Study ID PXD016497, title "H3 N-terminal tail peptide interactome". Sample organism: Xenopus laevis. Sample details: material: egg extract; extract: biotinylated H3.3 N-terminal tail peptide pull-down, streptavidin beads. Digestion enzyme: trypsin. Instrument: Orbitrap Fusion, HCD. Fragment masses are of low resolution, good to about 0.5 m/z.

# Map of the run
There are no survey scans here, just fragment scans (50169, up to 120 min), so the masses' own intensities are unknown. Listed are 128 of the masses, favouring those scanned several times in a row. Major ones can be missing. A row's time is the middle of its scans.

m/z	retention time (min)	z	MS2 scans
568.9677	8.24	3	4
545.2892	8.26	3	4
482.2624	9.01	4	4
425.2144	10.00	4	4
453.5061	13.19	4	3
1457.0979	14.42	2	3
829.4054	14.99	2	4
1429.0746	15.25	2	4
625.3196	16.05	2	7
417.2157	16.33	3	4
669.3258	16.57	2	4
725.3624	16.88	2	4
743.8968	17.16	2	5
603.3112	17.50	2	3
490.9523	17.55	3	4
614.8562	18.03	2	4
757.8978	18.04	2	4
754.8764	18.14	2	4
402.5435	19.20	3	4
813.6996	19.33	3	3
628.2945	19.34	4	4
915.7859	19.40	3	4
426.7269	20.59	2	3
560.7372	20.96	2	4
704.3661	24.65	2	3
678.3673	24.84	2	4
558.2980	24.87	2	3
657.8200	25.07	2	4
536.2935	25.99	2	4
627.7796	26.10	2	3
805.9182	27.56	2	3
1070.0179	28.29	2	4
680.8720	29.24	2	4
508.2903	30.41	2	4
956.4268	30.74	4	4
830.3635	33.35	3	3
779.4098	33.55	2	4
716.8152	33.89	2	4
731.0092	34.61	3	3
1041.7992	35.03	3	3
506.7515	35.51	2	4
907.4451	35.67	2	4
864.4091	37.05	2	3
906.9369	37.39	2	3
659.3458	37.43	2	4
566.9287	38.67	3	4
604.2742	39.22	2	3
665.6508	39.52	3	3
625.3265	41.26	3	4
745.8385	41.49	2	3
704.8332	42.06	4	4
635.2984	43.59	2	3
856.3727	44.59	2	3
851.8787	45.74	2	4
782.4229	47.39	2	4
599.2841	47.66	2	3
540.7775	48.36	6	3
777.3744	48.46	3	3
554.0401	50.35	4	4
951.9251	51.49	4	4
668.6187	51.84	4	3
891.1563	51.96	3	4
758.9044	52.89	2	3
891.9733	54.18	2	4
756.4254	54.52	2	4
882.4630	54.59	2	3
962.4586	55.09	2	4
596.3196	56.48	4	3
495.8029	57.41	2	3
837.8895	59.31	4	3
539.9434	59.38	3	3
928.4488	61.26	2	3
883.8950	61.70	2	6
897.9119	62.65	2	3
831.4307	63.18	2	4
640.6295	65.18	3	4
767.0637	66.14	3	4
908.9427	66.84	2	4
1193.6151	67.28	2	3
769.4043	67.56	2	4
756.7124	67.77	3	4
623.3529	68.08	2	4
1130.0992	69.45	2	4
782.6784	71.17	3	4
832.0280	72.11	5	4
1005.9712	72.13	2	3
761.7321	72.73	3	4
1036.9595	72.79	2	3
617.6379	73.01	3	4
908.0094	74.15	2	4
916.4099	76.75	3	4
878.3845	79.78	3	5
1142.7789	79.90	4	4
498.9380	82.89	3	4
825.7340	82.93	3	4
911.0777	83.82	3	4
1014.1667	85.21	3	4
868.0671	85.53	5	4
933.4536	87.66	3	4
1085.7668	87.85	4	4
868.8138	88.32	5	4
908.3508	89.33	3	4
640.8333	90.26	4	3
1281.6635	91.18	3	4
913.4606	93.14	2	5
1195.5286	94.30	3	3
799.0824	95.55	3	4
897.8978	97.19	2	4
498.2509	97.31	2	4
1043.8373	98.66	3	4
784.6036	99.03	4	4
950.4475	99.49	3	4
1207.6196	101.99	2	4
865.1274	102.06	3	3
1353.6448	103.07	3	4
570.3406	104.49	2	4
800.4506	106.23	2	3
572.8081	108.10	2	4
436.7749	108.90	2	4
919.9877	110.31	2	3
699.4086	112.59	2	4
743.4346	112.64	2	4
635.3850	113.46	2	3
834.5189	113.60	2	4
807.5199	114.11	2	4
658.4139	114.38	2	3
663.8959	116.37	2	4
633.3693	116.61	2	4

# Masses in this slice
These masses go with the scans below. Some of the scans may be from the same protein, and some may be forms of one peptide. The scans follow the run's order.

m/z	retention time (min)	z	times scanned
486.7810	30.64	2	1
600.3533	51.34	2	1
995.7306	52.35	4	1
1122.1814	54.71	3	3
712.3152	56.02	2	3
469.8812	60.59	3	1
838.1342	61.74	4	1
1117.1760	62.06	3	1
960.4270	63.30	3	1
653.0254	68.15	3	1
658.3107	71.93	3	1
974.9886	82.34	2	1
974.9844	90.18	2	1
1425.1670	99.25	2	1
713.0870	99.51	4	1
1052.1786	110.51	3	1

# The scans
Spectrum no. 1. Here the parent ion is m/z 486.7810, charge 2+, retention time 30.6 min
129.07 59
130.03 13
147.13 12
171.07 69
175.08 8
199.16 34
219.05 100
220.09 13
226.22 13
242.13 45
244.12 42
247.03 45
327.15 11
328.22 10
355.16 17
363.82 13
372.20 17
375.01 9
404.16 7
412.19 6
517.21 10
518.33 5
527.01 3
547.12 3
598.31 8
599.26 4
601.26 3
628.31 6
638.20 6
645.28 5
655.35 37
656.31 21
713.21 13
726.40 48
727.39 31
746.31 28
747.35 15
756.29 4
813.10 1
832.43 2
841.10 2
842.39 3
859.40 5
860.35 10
Rank 1: DMAGLLKPK
Assignment confidence: almost certain
Protein: Pyruvate carboxylase (LOC108715122, A0A1L8GCZ4)
Peak assignments: {"y_1": 147.13, "y_2": 244.12, "y_3": 372.20, "y_5": 598.31, "y_6": 655.35, "y_7": 726.40, "y_7^2": 363.82, "b_2": 247.03, "b_4": 375.01, "b_6": 601.26, "y_1-18": 129.07, "y_3-17": 355.16, "a_2": 219.05, "y_5+i": 599.26, "y_6+i": 656.31}

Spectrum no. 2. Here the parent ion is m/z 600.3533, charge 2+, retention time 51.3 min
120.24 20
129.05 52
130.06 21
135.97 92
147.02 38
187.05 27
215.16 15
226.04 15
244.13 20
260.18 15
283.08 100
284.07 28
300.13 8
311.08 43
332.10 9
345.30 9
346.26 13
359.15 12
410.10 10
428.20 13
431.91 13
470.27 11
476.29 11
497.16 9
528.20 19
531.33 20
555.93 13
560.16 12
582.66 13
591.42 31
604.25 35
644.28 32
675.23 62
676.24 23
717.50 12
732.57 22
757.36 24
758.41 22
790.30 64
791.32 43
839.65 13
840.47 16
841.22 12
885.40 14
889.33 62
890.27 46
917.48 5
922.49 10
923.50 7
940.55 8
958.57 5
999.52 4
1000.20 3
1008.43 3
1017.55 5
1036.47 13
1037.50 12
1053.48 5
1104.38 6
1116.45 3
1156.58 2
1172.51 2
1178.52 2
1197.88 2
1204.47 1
Rank 1: EANKILGDVIK
Assignment confidence: almost certain
Protein: Pyruvate carboxylase (LOC108715122, A0A1L8GCZ4)
Peak assignments: {"y_1": 147.02, "y_2": 260.18, "y_3": 359.15, "y_5": 531.33, "y_6": 644.28, "y_7": 757.36, "y_8": 885.40, "y_9": 999.52, "b_8": 841.22, "b_9": 940.55, "y_1-18": 129.05, "b_9-18": 922.49, "b_10-17": 1036.47, "a_5": 528.20, "parent-18^2": 591.42}

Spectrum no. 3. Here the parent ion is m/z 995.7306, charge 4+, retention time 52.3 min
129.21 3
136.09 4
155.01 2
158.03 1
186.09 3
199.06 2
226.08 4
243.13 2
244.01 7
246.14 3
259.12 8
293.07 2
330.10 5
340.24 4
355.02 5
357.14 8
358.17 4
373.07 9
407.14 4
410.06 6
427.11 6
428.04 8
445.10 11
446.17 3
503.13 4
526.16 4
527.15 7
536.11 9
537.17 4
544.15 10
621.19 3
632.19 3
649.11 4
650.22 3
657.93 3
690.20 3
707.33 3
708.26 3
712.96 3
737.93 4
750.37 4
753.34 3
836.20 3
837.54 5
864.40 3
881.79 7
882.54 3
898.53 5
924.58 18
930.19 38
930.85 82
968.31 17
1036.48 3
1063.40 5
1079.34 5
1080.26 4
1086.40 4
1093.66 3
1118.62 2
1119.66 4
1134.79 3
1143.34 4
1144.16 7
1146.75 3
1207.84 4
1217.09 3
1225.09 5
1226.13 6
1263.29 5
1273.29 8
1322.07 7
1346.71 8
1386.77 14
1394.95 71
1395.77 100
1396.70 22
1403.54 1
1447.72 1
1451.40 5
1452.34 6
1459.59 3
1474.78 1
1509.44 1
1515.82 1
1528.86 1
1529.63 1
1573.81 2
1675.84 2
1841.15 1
Rank 1: SGNADVYENEIPGGQYTNLHFQAHSMGLGNKFKEVK
Assignment confidence: almost certain
Protein: Pyruvate carboxylase (LOC108715122, A0A1L8GCZ4)
Peak assignments: {"y_2": 246.14, "y_10": 1119.66, "y_13": 1474.78, "y_13^2": 737.93, "y_15^2": 837.54, "y_21^2": 1225.09, "y_25^2": 1394.95, "y_25^3": 930.19, "y_26^3": 968.31, "b_3": 259.12, "b_4": 330.10, "b_5": 445.10, "b_6": 544.15, "b_7": 707.33, "b_8": 836.20, "b_10": 1079.34, "b_14": 1403.54, "b_24^2": 1322.07, "b_27^2": 1459.59, "y_3-18": 357.14, "b_5-18": 427.11, "b_5-17": 428.04, "b_6-18": 526.16, "b_6-17": 527.15, "b_7-17": 690.20, "y_25-17^3 or y_25-18^3": 924.58, "imm Y": 136.09, "b_5+i": 446.17, "b_10+i": 1080.26}

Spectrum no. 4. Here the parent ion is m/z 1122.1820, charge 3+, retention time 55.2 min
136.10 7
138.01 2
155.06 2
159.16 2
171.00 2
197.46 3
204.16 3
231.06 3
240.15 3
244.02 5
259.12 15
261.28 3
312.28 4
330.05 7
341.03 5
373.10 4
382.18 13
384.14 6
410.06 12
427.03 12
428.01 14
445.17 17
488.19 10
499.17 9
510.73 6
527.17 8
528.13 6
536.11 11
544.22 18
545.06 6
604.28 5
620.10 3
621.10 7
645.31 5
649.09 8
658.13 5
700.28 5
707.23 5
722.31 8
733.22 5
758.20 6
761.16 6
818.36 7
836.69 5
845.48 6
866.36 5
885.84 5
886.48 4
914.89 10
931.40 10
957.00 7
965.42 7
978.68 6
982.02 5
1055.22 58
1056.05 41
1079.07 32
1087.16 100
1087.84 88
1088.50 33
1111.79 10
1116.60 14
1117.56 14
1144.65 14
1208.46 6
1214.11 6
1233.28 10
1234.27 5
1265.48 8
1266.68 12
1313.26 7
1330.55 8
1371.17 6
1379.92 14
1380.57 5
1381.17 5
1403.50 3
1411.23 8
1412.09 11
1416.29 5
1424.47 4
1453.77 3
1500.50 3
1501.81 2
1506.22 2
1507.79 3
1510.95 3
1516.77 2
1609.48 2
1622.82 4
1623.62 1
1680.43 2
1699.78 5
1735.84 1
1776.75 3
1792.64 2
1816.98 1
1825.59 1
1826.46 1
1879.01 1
Compared with scan 3, the neutral mass is about 615.37 Da lighter. The peaks in common include scan 3's b_3, b_4, b_5, b_6, b_7 and b_14. Moved by the same mass, divided by the ion's charge: scan 3's y_25^2 to 1087.16 (y_20^2 here).
Rank 1: SGNADVYENEIPGGQYTNLHFQAHSM(ox)GLGNK
Assignment confidence: more likely than not
Protein: Pyruvate carboxylase (LOC108715122, A0A1L8GCZ4), if the peptide is right
Peak assignments: {"y_2": 261.28, "y_5": 488.19, "y_7": 722.31, "y_20^2": 1087.16, "y_25^2": 1411.23, "b_3": 259.12, "b_4": 330.05, "b_5": 445.17, "b_6": 544.22, "b_7": 707.23, "b_14": 1403.50, "b_6-17": 527.17, "b_8-18": 818.36, "a_3": 231.06, "parent-18^3": 1116.60, "imm Y": 136.10, "b_6+i": 545.06}

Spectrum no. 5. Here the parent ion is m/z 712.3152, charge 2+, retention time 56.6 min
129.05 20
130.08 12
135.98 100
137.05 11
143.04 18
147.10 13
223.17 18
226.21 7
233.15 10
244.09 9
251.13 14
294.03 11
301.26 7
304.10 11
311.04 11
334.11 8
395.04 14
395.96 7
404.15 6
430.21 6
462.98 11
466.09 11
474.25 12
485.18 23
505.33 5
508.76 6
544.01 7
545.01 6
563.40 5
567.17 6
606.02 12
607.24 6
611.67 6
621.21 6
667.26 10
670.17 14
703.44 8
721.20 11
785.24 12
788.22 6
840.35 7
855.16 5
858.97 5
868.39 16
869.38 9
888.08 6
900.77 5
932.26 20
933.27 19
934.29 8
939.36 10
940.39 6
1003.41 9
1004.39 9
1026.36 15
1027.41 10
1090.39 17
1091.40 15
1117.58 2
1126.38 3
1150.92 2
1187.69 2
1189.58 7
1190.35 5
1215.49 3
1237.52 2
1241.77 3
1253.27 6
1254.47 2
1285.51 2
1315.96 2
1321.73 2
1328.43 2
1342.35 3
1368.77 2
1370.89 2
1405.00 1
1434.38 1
Rank 1: GLYSAFDCTATM(ox)K
Assignment confidence: almost certain
Protein: Pyruvate carboxylase (LOC108715122, A0A1L8GCZ4)
Peak assignments: {"y_1": 147.10, "y_2": 294.03, "y_3": 395.04, "y_4": 466.09, "y_5": 567.17, "y_6": 670.17, "y_7": 785.24, "y_8": 932.26, "y_9": 1003.41, "y_10": 1090.39, "y_11": 1253.27, "b_3": 334.11, "y_1-18": 129.05, "b_5-18": 474.25, "b_6-18": 621.21, "a_2": 143.04, "parent-18^2": 703.44, "imm Y": 135.98, "y_10+i": 1091.40}

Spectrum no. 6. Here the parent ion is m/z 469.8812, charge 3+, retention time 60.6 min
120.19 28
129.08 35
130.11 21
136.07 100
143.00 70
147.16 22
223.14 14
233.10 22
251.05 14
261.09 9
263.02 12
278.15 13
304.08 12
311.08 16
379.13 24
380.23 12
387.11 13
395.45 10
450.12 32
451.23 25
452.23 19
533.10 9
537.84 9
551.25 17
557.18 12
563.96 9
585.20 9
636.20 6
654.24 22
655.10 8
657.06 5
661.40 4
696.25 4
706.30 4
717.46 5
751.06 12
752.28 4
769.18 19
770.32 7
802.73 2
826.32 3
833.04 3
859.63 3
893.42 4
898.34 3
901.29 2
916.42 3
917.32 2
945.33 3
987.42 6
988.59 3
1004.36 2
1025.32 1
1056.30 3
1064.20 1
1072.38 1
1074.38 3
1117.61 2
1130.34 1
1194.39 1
Against scan 5, the neutral mass is about 15.99 Da lighter. Shared peaks include that scan's y_1. Moved by the same mass: that scan's y_2 to 278.15, y_3 to 379.13, y_4 to 450.12, y_5 to 551.25, y_6 to 654.24.
Rank 1: GLYSAFDCTATMK
Assignment confidence: almost certain
Protein: Pyruvate carboxylase (LOC108715122, A0A1L8GCZ4)
Peak assignments: {"y_1": 147.16, "y_2": 278.15, "y_3": 379.13, "y_4": 450.12, "y_5": 551.25, "y_6": 654.24, "y_7": 769.18, "y_8": 916.42, "y_9": 987.42, "y_10": 1074.38, "y_10^2": 537.84, "b_11": 1130.34, "y_1-18": 129.08, "y_2-17": 261.09, "y_6-18": 636.20, "y_8-18": 898.34, "b_6-18^2": 311.08, "a_2": 143.00, "b_11-18^2 or b_11-17^2": 557.18, "imm F": 120.19, "imm Y": 136.07, "y_6+i": 655.10, "y_7+i": 770.32, "y_8+i": 917.32, "y_9+i": 988.59}

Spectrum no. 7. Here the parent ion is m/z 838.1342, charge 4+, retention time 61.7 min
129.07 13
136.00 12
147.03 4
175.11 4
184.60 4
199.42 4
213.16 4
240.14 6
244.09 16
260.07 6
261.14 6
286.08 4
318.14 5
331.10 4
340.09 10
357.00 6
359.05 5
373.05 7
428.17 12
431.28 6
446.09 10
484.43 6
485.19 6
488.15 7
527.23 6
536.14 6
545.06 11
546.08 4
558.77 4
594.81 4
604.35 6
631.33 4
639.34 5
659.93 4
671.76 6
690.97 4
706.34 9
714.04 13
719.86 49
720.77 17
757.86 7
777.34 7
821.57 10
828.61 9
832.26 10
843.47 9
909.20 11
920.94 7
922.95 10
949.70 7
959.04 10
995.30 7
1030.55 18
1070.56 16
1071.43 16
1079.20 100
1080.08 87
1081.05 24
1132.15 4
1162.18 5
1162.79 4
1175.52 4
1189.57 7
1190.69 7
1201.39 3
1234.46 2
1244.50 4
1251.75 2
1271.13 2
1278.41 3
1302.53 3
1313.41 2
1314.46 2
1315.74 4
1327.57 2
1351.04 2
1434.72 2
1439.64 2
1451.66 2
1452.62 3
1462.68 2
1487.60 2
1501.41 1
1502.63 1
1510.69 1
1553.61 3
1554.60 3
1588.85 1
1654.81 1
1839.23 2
Rank 1: SGN(deam)ADVYENEIPGGQYTNLHFQAHSMGLGNK
Assignment confidence: highly likely
Protein: Pyruvate carboxylase (LOC108715122, A0A1L8GCZ4)
Peak assignments: {"y_1": 147.03, "y_3": 318.14, "y_4": 431.28, "y_5": 488.15, "y_7": 706.34, "y_8": 843.47, "y_11": 1189.57, "y_13": 1439.64, "y_14": 1553.61, "y_14^2": 777.34, "y_15": 1654.81, "y_16^2": 909.20, "y_20^2": 1079.20, "y_20^3": 719.86, "y_26^2": 1452.62, "b_3": 260.07, "b_4": 331.10, "b_5": 446.09, "b_6": 545.06, "y_1-18": 129.07, "y_2-17": 244.09, "b_5-18": 428.17, "b_6-18": 527.23, "b_11-18": 1175.52, "y_20-18^3 or y_20-17^3": 714.04, "y_19^2 or b_29^3": 1030.55, "imm Y": 136.00, "b_6+i": 546.08, "y_14+i": 1554.60}

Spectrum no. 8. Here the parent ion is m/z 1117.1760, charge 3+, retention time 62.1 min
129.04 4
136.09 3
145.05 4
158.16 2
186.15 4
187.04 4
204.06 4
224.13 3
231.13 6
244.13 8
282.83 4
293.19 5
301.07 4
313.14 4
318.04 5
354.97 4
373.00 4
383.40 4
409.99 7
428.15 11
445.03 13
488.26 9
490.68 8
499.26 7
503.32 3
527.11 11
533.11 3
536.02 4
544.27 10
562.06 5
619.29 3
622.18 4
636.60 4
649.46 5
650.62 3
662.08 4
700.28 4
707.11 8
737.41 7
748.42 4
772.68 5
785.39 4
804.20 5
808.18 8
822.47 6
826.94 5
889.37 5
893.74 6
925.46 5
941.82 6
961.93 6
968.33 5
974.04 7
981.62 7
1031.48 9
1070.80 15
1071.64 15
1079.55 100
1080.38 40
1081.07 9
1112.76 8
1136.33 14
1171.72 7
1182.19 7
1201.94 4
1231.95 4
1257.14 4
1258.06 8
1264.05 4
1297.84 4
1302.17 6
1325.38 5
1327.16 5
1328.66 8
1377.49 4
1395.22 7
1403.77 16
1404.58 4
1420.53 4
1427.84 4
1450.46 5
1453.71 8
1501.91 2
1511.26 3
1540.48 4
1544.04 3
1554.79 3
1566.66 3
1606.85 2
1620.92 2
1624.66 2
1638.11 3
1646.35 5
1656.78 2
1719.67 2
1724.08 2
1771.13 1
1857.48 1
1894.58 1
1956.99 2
Rank 1: SGNADVYENEIPGGQYTNLHFQ(deam)AHSMGLGNK
Assignment confidence: less likely
Runners-up: SGNADVYENEIPGGQYTN(deam)LHFQAHSMGLGNK [less likely]; SGNADVYEN(deam)EIPGGQYTNLHFQAHSMGLGNK [less likely]; SGNADVYENEIPGGQ(deam)YTNLHFQAHSMGLGNK [less likely]
Protein: Pyruvate carboxylase (LOC108715122, A0A1L8GCZ4), if the peptide is right
Peak assignments for the leading candidate: {"y_3": 318.04, "y_5": 488.26, "y_6": 619.29, "y_14": 1554.79, "y_21^2": 1136.33, "y_23^2": 1258.06, "b_2": 145.05, "b_5": 445.03, "b_6": 544.27, "y_2-17": 244.13, "y_20-18^2": 1070.80, "b_4-17": 313.14, "b_5-17": 428.15, "b_6-17": 527.11, "b_13-18": 1328.66, "a_3": 231.13, "y_19^2 or y_28^3": 1031.48, "y_20^2 or b_10": 1079.55, "y_25^2 or b_14": 1403.77, "imm Y": 136.09}

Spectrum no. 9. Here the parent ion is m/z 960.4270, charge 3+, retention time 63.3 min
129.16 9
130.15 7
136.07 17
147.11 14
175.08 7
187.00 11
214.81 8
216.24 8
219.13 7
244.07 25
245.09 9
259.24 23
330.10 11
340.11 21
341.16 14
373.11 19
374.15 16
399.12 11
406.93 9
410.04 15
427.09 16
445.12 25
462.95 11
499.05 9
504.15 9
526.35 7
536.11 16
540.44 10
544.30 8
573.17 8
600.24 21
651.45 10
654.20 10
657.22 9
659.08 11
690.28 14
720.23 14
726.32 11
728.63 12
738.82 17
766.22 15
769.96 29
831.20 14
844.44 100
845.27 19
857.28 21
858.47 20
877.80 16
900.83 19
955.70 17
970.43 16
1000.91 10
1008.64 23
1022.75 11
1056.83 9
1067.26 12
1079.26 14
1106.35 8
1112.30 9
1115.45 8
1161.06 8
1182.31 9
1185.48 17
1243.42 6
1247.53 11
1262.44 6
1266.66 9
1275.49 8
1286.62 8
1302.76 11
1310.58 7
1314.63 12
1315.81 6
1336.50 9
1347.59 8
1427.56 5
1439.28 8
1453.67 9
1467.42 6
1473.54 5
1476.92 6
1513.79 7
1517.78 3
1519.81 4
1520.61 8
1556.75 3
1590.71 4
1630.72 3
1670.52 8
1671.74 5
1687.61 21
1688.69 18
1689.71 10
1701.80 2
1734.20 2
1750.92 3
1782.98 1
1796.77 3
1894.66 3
Compared with scan 3, this peptide measures about 1100.63 Da lighter. Recurring here: that scan's b_4, b_6 and b_10. Moved by the same mass, divided by the ion's charge: scan 3's y_25^2 to 844.44 (y_15^2 here).
Rank 1: SGNADVYENEIPGGQYTNLHFQAHSM
Assignment confidence: almost certain
Protein: Pyruvate carboxylase (LOC108715122, A0A1L8GCZ4)
Peak assignments: {"y_5": 573.17, "y_6": 720.23, "y_7": 857.28, "y_8": 970.43, "y_10": 1185.48, "y_12^2": 738.82, "y_14": 1590.71, "y_15": 1687.61, "y_15^2": 844.44, "y_16^2": 900.83, "y_18^2": 1022.75, "y_22^2": 1275.49, "b_4": 330.10, "b_6": 544.30, "b_10": 1079.26, "b_15^2": 766.22, "b_18^2": 955.70, "y_2-18": 219.13, "y_22-18^2": 1266.66, "b_7-17": 690.28, "b_5-18 or y_4-18": 427.09, "y_4 or b_5": 445.12, "imm Y": 136.07, "y_15+i": 1688.69}

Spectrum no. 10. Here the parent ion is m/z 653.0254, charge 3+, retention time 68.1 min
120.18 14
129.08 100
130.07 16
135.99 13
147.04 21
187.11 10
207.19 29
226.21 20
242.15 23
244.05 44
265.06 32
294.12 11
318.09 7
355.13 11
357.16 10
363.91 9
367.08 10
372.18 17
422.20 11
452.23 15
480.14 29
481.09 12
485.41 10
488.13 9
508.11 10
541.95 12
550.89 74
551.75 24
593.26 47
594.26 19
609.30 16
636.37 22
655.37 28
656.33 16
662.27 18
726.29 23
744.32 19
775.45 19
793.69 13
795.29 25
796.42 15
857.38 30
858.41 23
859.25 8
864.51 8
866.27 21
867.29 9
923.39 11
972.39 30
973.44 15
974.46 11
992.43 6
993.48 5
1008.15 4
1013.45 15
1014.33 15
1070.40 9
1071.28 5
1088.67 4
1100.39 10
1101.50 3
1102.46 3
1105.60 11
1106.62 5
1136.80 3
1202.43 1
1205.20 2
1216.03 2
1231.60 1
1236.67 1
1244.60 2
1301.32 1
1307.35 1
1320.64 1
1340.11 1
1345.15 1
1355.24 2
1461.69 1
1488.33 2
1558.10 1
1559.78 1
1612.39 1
Against scan 1, the neutral mass is about 984.51 Da heavier. The peaks in common include that scan's y_1, y_2, y_3, y_6 and y_7^2. Moved by the same mass: that scan's b_2 to 1231.60 (b_11 here).
Rank 1: AGTHILC(triox)IKDMAGLLKPK
Assignment confidence: highly likely
Protein: Pyruvate carboxylase (LOC108715122, A0A1L8GCZ4)
Peak assignments: {"y_1": 147.04, "y_2": 244.05, "y_3": 372.18, "y_4": 485.41, "y_6": 655.37, "y_7^2": 363.91, "y_9": 972.39, "y_15^2": 864.51, "b_2": 129.08, "b_4": 367.08, "b_5": 480.14, "b_6": 593.26, "b_7": 744.32, "b_10": 1100.39, "b_11": 1231.60, "b_15^2": 793.69, "y_3-17": 355.13, "a_5": 452.23, "y_10-18^2 or b_10-18^2": 541.95, "y_10^2 or b_10^2": 550.89, "b_7-18 or y_7": 726.29, "b_5+i": 481.09, "b_6+i": 594.26, "y_9+i": 973.44, "b_10+i": 1101.50}

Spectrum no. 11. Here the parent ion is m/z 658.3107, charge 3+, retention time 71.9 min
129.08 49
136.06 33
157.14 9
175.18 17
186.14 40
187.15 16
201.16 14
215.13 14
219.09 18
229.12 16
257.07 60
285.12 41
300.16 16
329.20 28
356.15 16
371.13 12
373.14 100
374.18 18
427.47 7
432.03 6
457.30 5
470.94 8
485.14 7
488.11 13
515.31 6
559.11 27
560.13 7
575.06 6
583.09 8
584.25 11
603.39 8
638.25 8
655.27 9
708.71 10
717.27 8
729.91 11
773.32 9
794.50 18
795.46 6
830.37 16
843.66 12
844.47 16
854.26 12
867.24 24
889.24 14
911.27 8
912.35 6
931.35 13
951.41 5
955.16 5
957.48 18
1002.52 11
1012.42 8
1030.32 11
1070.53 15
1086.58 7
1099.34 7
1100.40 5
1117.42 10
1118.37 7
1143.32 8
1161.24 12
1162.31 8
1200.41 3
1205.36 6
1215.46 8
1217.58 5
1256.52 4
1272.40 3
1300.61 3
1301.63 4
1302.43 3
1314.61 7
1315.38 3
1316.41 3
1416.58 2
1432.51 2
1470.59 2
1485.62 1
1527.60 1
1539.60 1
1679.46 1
Rank 1: not identified

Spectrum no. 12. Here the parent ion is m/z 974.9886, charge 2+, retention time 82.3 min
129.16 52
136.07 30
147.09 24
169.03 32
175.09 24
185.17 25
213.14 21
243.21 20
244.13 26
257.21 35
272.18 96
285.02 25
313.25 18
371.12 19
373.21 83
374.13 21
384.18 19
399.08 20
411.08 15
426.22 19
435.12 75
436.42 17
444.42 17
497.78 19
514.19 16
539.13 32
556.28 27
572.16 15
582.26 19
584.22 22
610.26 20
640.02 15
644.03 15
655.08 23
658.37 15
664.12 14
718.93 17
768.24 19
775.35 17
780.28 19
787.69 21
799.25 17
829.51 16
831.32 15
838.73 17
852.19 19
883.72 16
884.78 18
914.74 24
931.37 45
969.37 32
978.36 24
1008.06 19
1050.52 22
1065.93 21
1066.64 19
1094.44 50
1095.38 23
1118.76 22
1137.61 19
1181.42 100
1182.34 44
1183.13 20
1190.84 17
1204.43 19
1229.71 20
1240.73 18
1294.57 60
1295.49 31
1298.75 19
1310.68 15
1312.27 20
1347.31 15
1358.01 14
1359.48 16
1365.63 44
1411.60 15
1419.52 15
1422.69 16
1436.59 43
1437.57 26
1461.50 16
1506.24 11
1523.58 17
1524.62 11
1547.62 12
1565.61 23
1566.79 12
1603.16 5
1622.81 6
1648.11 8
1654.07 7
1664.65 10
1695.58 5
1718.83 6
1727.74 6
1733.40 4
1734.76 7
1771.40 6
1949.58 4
Rank 1: AGGVVEAAISYTGDVADPTR
Assignment confidence: almost certain
Protein: Pyruvate carboxylase (LOC108715122, A0A1L8GCZ4)
Peak assignments: {"y_1": 175.09, "y_3": 373.21, "y_6": 658.37, "y_9": 931.37, "y_10": 1094.44, "y_11": 1181.42, "y_12": 1294.57, "y_13": 1365.63, "y_14": 1436.59, "y_14^2": 718.93, "y_15": 1565.61, "y_16": 1664.65, "b_2": 129.16, "b_4": 285.02, "b_5": 384.18, "b_7": 584.22, "b_9": 768.24, "a_7": 556.28, "imm Y": 136.07, "y_3+i": 374.13, "y_10+i": 1095.38, "y_11+i": 1182.34, "y_12+i": 1295.49, "y_14+i": 1437.57, "y_15+i": 1566.79}

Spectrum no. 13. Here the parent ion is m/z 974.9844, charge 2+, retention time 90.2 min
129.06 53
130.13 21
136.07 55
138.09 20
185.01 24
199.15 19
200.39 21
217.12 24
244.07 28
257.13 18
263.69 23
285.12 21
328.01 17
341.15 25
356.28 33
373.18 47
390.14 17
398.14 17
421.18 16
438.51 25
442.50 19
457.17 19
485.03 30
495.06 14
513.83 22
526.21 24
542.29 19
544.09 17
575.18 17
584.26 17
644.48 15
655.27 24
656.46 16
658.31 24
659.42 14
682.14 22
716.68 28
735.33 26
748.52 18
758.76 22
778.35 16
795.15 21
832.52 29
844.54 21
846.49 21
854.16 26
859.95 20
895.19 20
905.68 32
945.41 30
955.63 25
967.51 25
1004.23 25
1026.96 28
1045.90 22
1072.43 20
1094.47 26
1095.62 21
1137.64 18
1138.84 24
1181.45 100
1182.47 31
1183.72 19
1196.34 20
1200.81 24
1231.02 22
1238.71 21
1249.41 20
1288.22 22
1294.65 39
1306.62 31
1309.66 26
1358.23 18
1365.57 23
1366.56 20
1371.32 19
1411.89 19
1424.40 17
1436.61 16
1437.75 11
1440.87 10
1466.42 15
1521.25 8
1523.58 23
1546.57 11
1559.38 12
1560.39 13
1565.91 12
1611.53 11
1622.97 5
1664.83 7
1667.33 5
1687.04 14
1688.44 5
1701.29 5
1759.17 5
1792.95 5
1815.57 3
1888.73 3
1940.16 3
The same precursor as scan 12, but 8 min later. Recurring here: scan 12's y_3, y_6, y_10, y_11, y_12, y_13, y_14 and y_16.
Rank 1: AGGVVEAAISYTGDVADPTR
Assignment confidence: almost certain
Protein: Pyruvate carboxylase (LOC108715122, A0A1L8GCZ4)
Peak assignments: {"y_3": 373.18, "y_6": 658.31, "y_10": 1094.47, "y_11": 1181.45, "y_12": 1294.65, "y_13": 1365.57, "y_14": 1436.61, "y_16": 1664.83, "b_2": 129.06, "b_4": 285.12, "b_7": 584.26, "b_8": 655.27, "a_4": 257.13, "imm Y": 136.07, "y_10+i": 1095.62, "y_11+i": 1182.47, "y_13+i": 1366.56, "y_14+i": 1437.75}

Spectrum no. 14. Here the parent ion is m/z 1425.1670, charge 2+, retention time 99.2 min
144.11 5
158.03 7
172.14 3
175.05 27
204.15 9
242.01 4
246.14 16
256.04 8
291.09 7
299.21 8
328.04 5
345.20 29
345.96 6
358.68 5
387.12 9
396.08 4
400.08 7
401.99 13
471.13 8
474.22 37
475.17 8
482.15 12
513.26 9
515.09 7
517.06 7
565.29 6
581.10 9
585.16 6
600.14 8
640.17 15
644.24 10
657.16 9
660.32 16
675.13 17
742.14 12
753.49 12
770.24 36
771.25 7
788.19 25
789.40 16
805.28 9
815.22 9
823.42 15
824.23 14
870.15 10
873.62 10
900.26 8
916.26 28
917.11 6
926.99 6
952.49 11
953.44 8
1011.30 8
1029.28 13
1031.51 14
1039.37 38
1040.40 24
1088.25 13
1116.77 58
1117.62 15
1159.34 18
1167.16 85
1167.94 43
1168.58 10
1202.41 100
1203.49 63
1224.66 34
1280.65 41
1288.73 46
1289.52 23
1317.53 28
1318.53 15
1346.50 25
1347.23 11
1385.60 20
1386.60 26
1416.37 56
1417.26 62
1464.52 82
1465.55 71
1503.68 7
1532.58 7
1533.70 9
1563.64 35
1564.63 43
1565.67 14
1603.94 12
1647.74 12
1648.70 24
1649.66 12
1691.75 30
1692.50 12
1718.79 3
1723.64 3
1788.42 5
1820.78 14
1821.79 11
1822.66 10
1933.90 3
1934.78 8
Rank 1: GTDQDTGIQLEKVFDYSEYWEVAR
Assignment confidence: almost certain
Protein: Pyruvate carboxylase (LOC108715122, A0A1L8GCZ4)
Peak assignments: {"y_1": 175.05, "y_3": 345.20, "y_4": 474.22, "y_5": 660.32, "y_6": 823.42, "y_7": 952.49, "y_8": 1039.37, "y_9": 1202.41, "y_10": 1317.53, "y_11": 1464.52, "y_12": 1563.64, "y_13": 1691.75, "y_14": 1820.78, "y_15": 1933.90, "y_16^2": 1031.51, "y_17^2": 1088.25, "y_18^2": 1116.77, "y_19^2": 1167.16, "y_20^2": 1224.66, "y_21^2": 1288.73, "b_4": 401.99, "b_5": 517.06, "b_7": 675.13, "b_8": 788.19, "b_9": 916.26, "b_10": 1029.28, "b_13": 1385.60, "b_14": 1532.58, "b_15": 1647.74, "y_1-17": 158.03, "y_3-17": 328.04, "y_6-18": 805.28, "b_3-18": 256.04, "b_6-18": 600.14, "b_7-18": 657.16, "b_8-18": 770.24, "b_10-18": 1011.30, "y_2 or a_3": 246.14, "parent-18^2": 1416.37, "y_4+i": 475.17, "b_9+i": 917.11, "y_7+i": 953.44, "y_8+i": 1040.40, "y_9+i": 1203.49, "y_10+i": 1318.53, "y_11+i": 1465.55, "y_12+i": 1564.63, "y_14+i": 1821.79}

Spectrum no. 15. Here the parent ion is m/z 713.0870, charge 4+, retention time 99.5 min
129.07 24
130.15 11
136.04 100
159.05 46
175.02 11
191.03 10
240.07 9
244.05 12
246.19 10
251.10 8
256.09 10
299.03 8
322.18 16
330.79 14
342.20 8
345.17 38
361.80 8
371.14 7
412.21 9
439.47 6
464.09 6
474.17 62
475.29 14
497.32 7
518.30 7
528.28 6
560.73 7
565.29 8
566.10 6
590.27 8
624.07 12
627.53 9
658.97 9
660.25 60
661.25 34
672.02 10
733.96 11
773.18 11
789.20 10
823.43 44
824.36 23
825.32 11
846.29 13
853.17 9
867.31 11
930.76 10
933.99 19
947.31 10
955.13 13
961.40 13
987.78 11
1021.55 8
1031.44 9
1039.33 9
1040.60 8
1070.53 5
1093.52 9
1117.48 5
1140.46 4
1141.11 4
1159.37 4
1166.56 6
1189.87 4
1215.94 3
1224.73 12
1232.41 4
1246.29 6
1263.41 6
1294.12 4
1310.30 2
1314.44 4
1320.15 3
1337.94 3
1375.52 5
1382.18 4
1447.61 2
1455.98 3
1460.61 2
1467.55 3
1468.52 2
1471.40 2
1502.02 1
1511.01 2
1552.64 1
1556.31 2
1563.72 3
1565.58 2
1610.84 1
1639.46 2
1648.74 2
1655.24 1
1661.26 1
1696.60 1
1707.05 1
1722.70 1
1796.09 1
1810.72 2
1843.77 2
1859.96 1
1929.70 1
The same neutral mass as scan 14, in a different charge state and at about the same time. Recurring here: that scan's y_3, y_4, y_5, y_6, y_8, y_12, y_16^2 and y_20^2.
Rank 1: GTDQDTGIQLEKVFDYSEYWEVAR
Assignment confidence: almost certain
Protein: Pyruvate carboxylase (LOC108715122, A0A1L8GCZ4)
Peak assignments: {"y_1": 175.02, "y_2": 246.19, "y_3": 345.17, "y_4": 474.17, "y_5": 660.25, "y_5^2": 330.79, "y_6": 823.43, "y_6^2": 412.21, "y_8": 1039.33, "y_12": 1563.72, "y_13^2": 846.29, "y_16^2": 1031.44, "y_20^2": 1224.73, "b_16": 1810.72, "y_8-18": 1021.55, "y_11-17": 1447.61, "b_3-18": 256.09, "b_11-18": 1140.46, "a_6": 590.27, "imm Y": 136.04, "y_4+i": 475.29, "y_5+i": 661.25}

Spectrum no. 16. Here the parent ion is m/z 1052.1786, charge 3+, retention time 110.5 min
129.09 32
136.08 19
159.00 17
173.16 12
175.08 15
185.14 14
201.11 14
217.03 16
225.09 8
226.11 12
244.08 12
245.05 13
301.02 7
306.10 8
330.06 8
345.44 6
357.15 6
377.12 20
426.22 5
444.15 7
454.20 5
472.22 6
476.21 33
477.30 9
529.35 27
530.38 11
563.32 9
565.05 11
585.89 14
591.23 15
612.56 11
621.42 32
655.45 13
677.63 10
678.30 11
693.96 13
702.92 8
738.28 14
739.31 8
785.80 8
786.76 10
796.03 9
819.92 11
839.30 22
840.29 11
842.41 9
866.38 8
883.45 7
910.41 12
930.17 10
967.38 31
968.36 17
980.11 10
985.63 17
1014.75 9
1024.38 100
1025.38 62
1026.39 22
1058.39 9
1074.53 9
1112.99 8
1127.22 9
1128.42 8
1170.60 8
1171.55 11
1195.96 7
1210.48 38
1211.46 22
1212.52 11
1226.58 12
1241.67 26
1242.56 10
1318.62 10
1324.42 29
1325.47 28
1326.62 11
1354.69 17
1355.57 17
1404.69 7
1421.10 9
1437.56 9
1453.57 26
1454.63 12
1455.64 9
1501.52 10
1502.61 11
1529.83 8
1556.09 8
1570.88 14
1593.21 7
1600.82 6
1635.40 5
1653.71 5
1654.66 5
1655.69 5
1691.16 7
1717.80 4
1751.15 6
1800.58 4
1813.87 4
Rank 1: IAPFVSHNFNNLFSLENWGGATFDVAMR
Assignment confidence: almost certain
Protein: Pyruvate carboxylase (LOC108715122, A0A1L8GCZ4)
Peak assignments: {"y_1": 175.08, "y_2": 306.10, "y_3": 377.12, "y_4": 476.21, "y_5": 591.23, "y_6": 738.28, "y_7": 839.30, "y_8": 910.41, "y_9": 967.38, "y_10": 1024.38, "y_11": 1210.48, "y_12": 1324.42, "y_13": 1453.57, "y_15": 1653.71, "y_25^2": 1437.56, "b_2": 185.14, "b_8": 866.38, "b_11": 1241.67, "b_11^2": 621.42, "b_12^2": 678.30, "b_14-18^2": 785.80, "b_15-18^2": 842.41, "b_16-17": 1813.87, "y_18^2 or y_27^3": 1014.75, "b_12 or y_24-18^2": 1354.69, "imm W": 159.00, "y_4+i": 477.30, "y_6+i": 739.31, "y_7+i": 840.29, "y_9+i": 968.36, "y_10+i": 1025.38, "y_11+i": 1211.46, "b_11+i": 1242.56, "y_12+i": 1325.47, "y_13+i": 1454.63, "y_15+i": 1654.66}

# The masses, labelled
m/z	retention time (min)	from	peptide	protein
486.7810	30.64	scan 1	DMAGLLKPK	Pyruvate carboxylase (A0A1L8GCZ4)
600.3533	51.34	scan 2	EANKILGDVIK	Pyruvate carboxylase (A0A1L8GCZ4)
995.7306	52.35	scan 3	SGNADVYENEIPGGQYTNLHFQAHSMGLGNKFKEVK	Pyruvate carboxylase (A0A1L8GCZ4)
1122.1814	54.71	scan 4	SGNADVYENEIPGGQYTNLHFQAHSM(ox)GLGNK (uncertain)	Pyruvate carboxylase (A0A1L8GCZ4), if the peptide is right
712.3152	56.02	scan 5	GLYSAFDCTATM(ox)K	Pyruvate carboxylase (A0A1L8GCZ4)
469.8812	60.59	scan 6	GLYSAFDCTATMK	Pyruvate carboxylase (A0A1L8GCZ4)
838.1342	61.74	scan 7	SGN(deam)ADVYENEIPGGQYTNLHFQAHSMGLGNK	Pyruvate carboxylase (A0A1L8GCZ4)
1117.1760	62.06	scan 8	SGNADVYENEIPGGQYTNLHFQ(deam)AHSMGLGNK (only a guess)	Pyruvate carboxylase (A0A1L8GCZ4), if the peptide is right
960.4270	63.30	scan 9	SGNADVYENEIPGGQYTNLHFQAHSM	Pyruvate carboxylase (A0A1L8GCZ4)
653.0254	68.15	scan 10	AGTHILC(triox)IKDMAGLLKPK	Pyruvate carboxylase (A0A1L8GCZ4)
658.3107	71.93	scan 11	unknown	-
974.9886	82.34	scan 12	AGGVVEAAISYTGDVADPTR	Pyruvate carboxylase (A0A1L8GCZ4)
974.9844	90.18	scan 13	AGGVVEAAISYTGDVADPTR	Pyruvate carboxylase (A0A1L8GCZ4)
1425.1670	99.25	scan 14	GTDQDTGIQLEKVFDYSEYWEVAR	Pyruvate carboxylase (A0A1L8GCZ4)
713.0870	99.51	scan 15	GTDQDTGIQLEKVFDYSEYWEVAR	Pyruvate carboxylase (A0A1L8GCZ4)
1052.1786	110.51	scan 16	IAPFVSHNFNNLFSLENWGGATFDVAMR	Pyruvate carboxylase (A0A1L8GCZ4)

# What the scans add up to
- Scans 1, 2, 3, 5, 6, 7, 9, 10, 12, 13, 14, 15 and 16: 10 peptides of Pyruvate carboxylase (LOC108715122, A0A1L8GCZ4). These scans cover residues 590-617, 696-715, 733-750, 819-891 and 896-906 of its 1177 residues. Scans 4 and 8 may belong here too.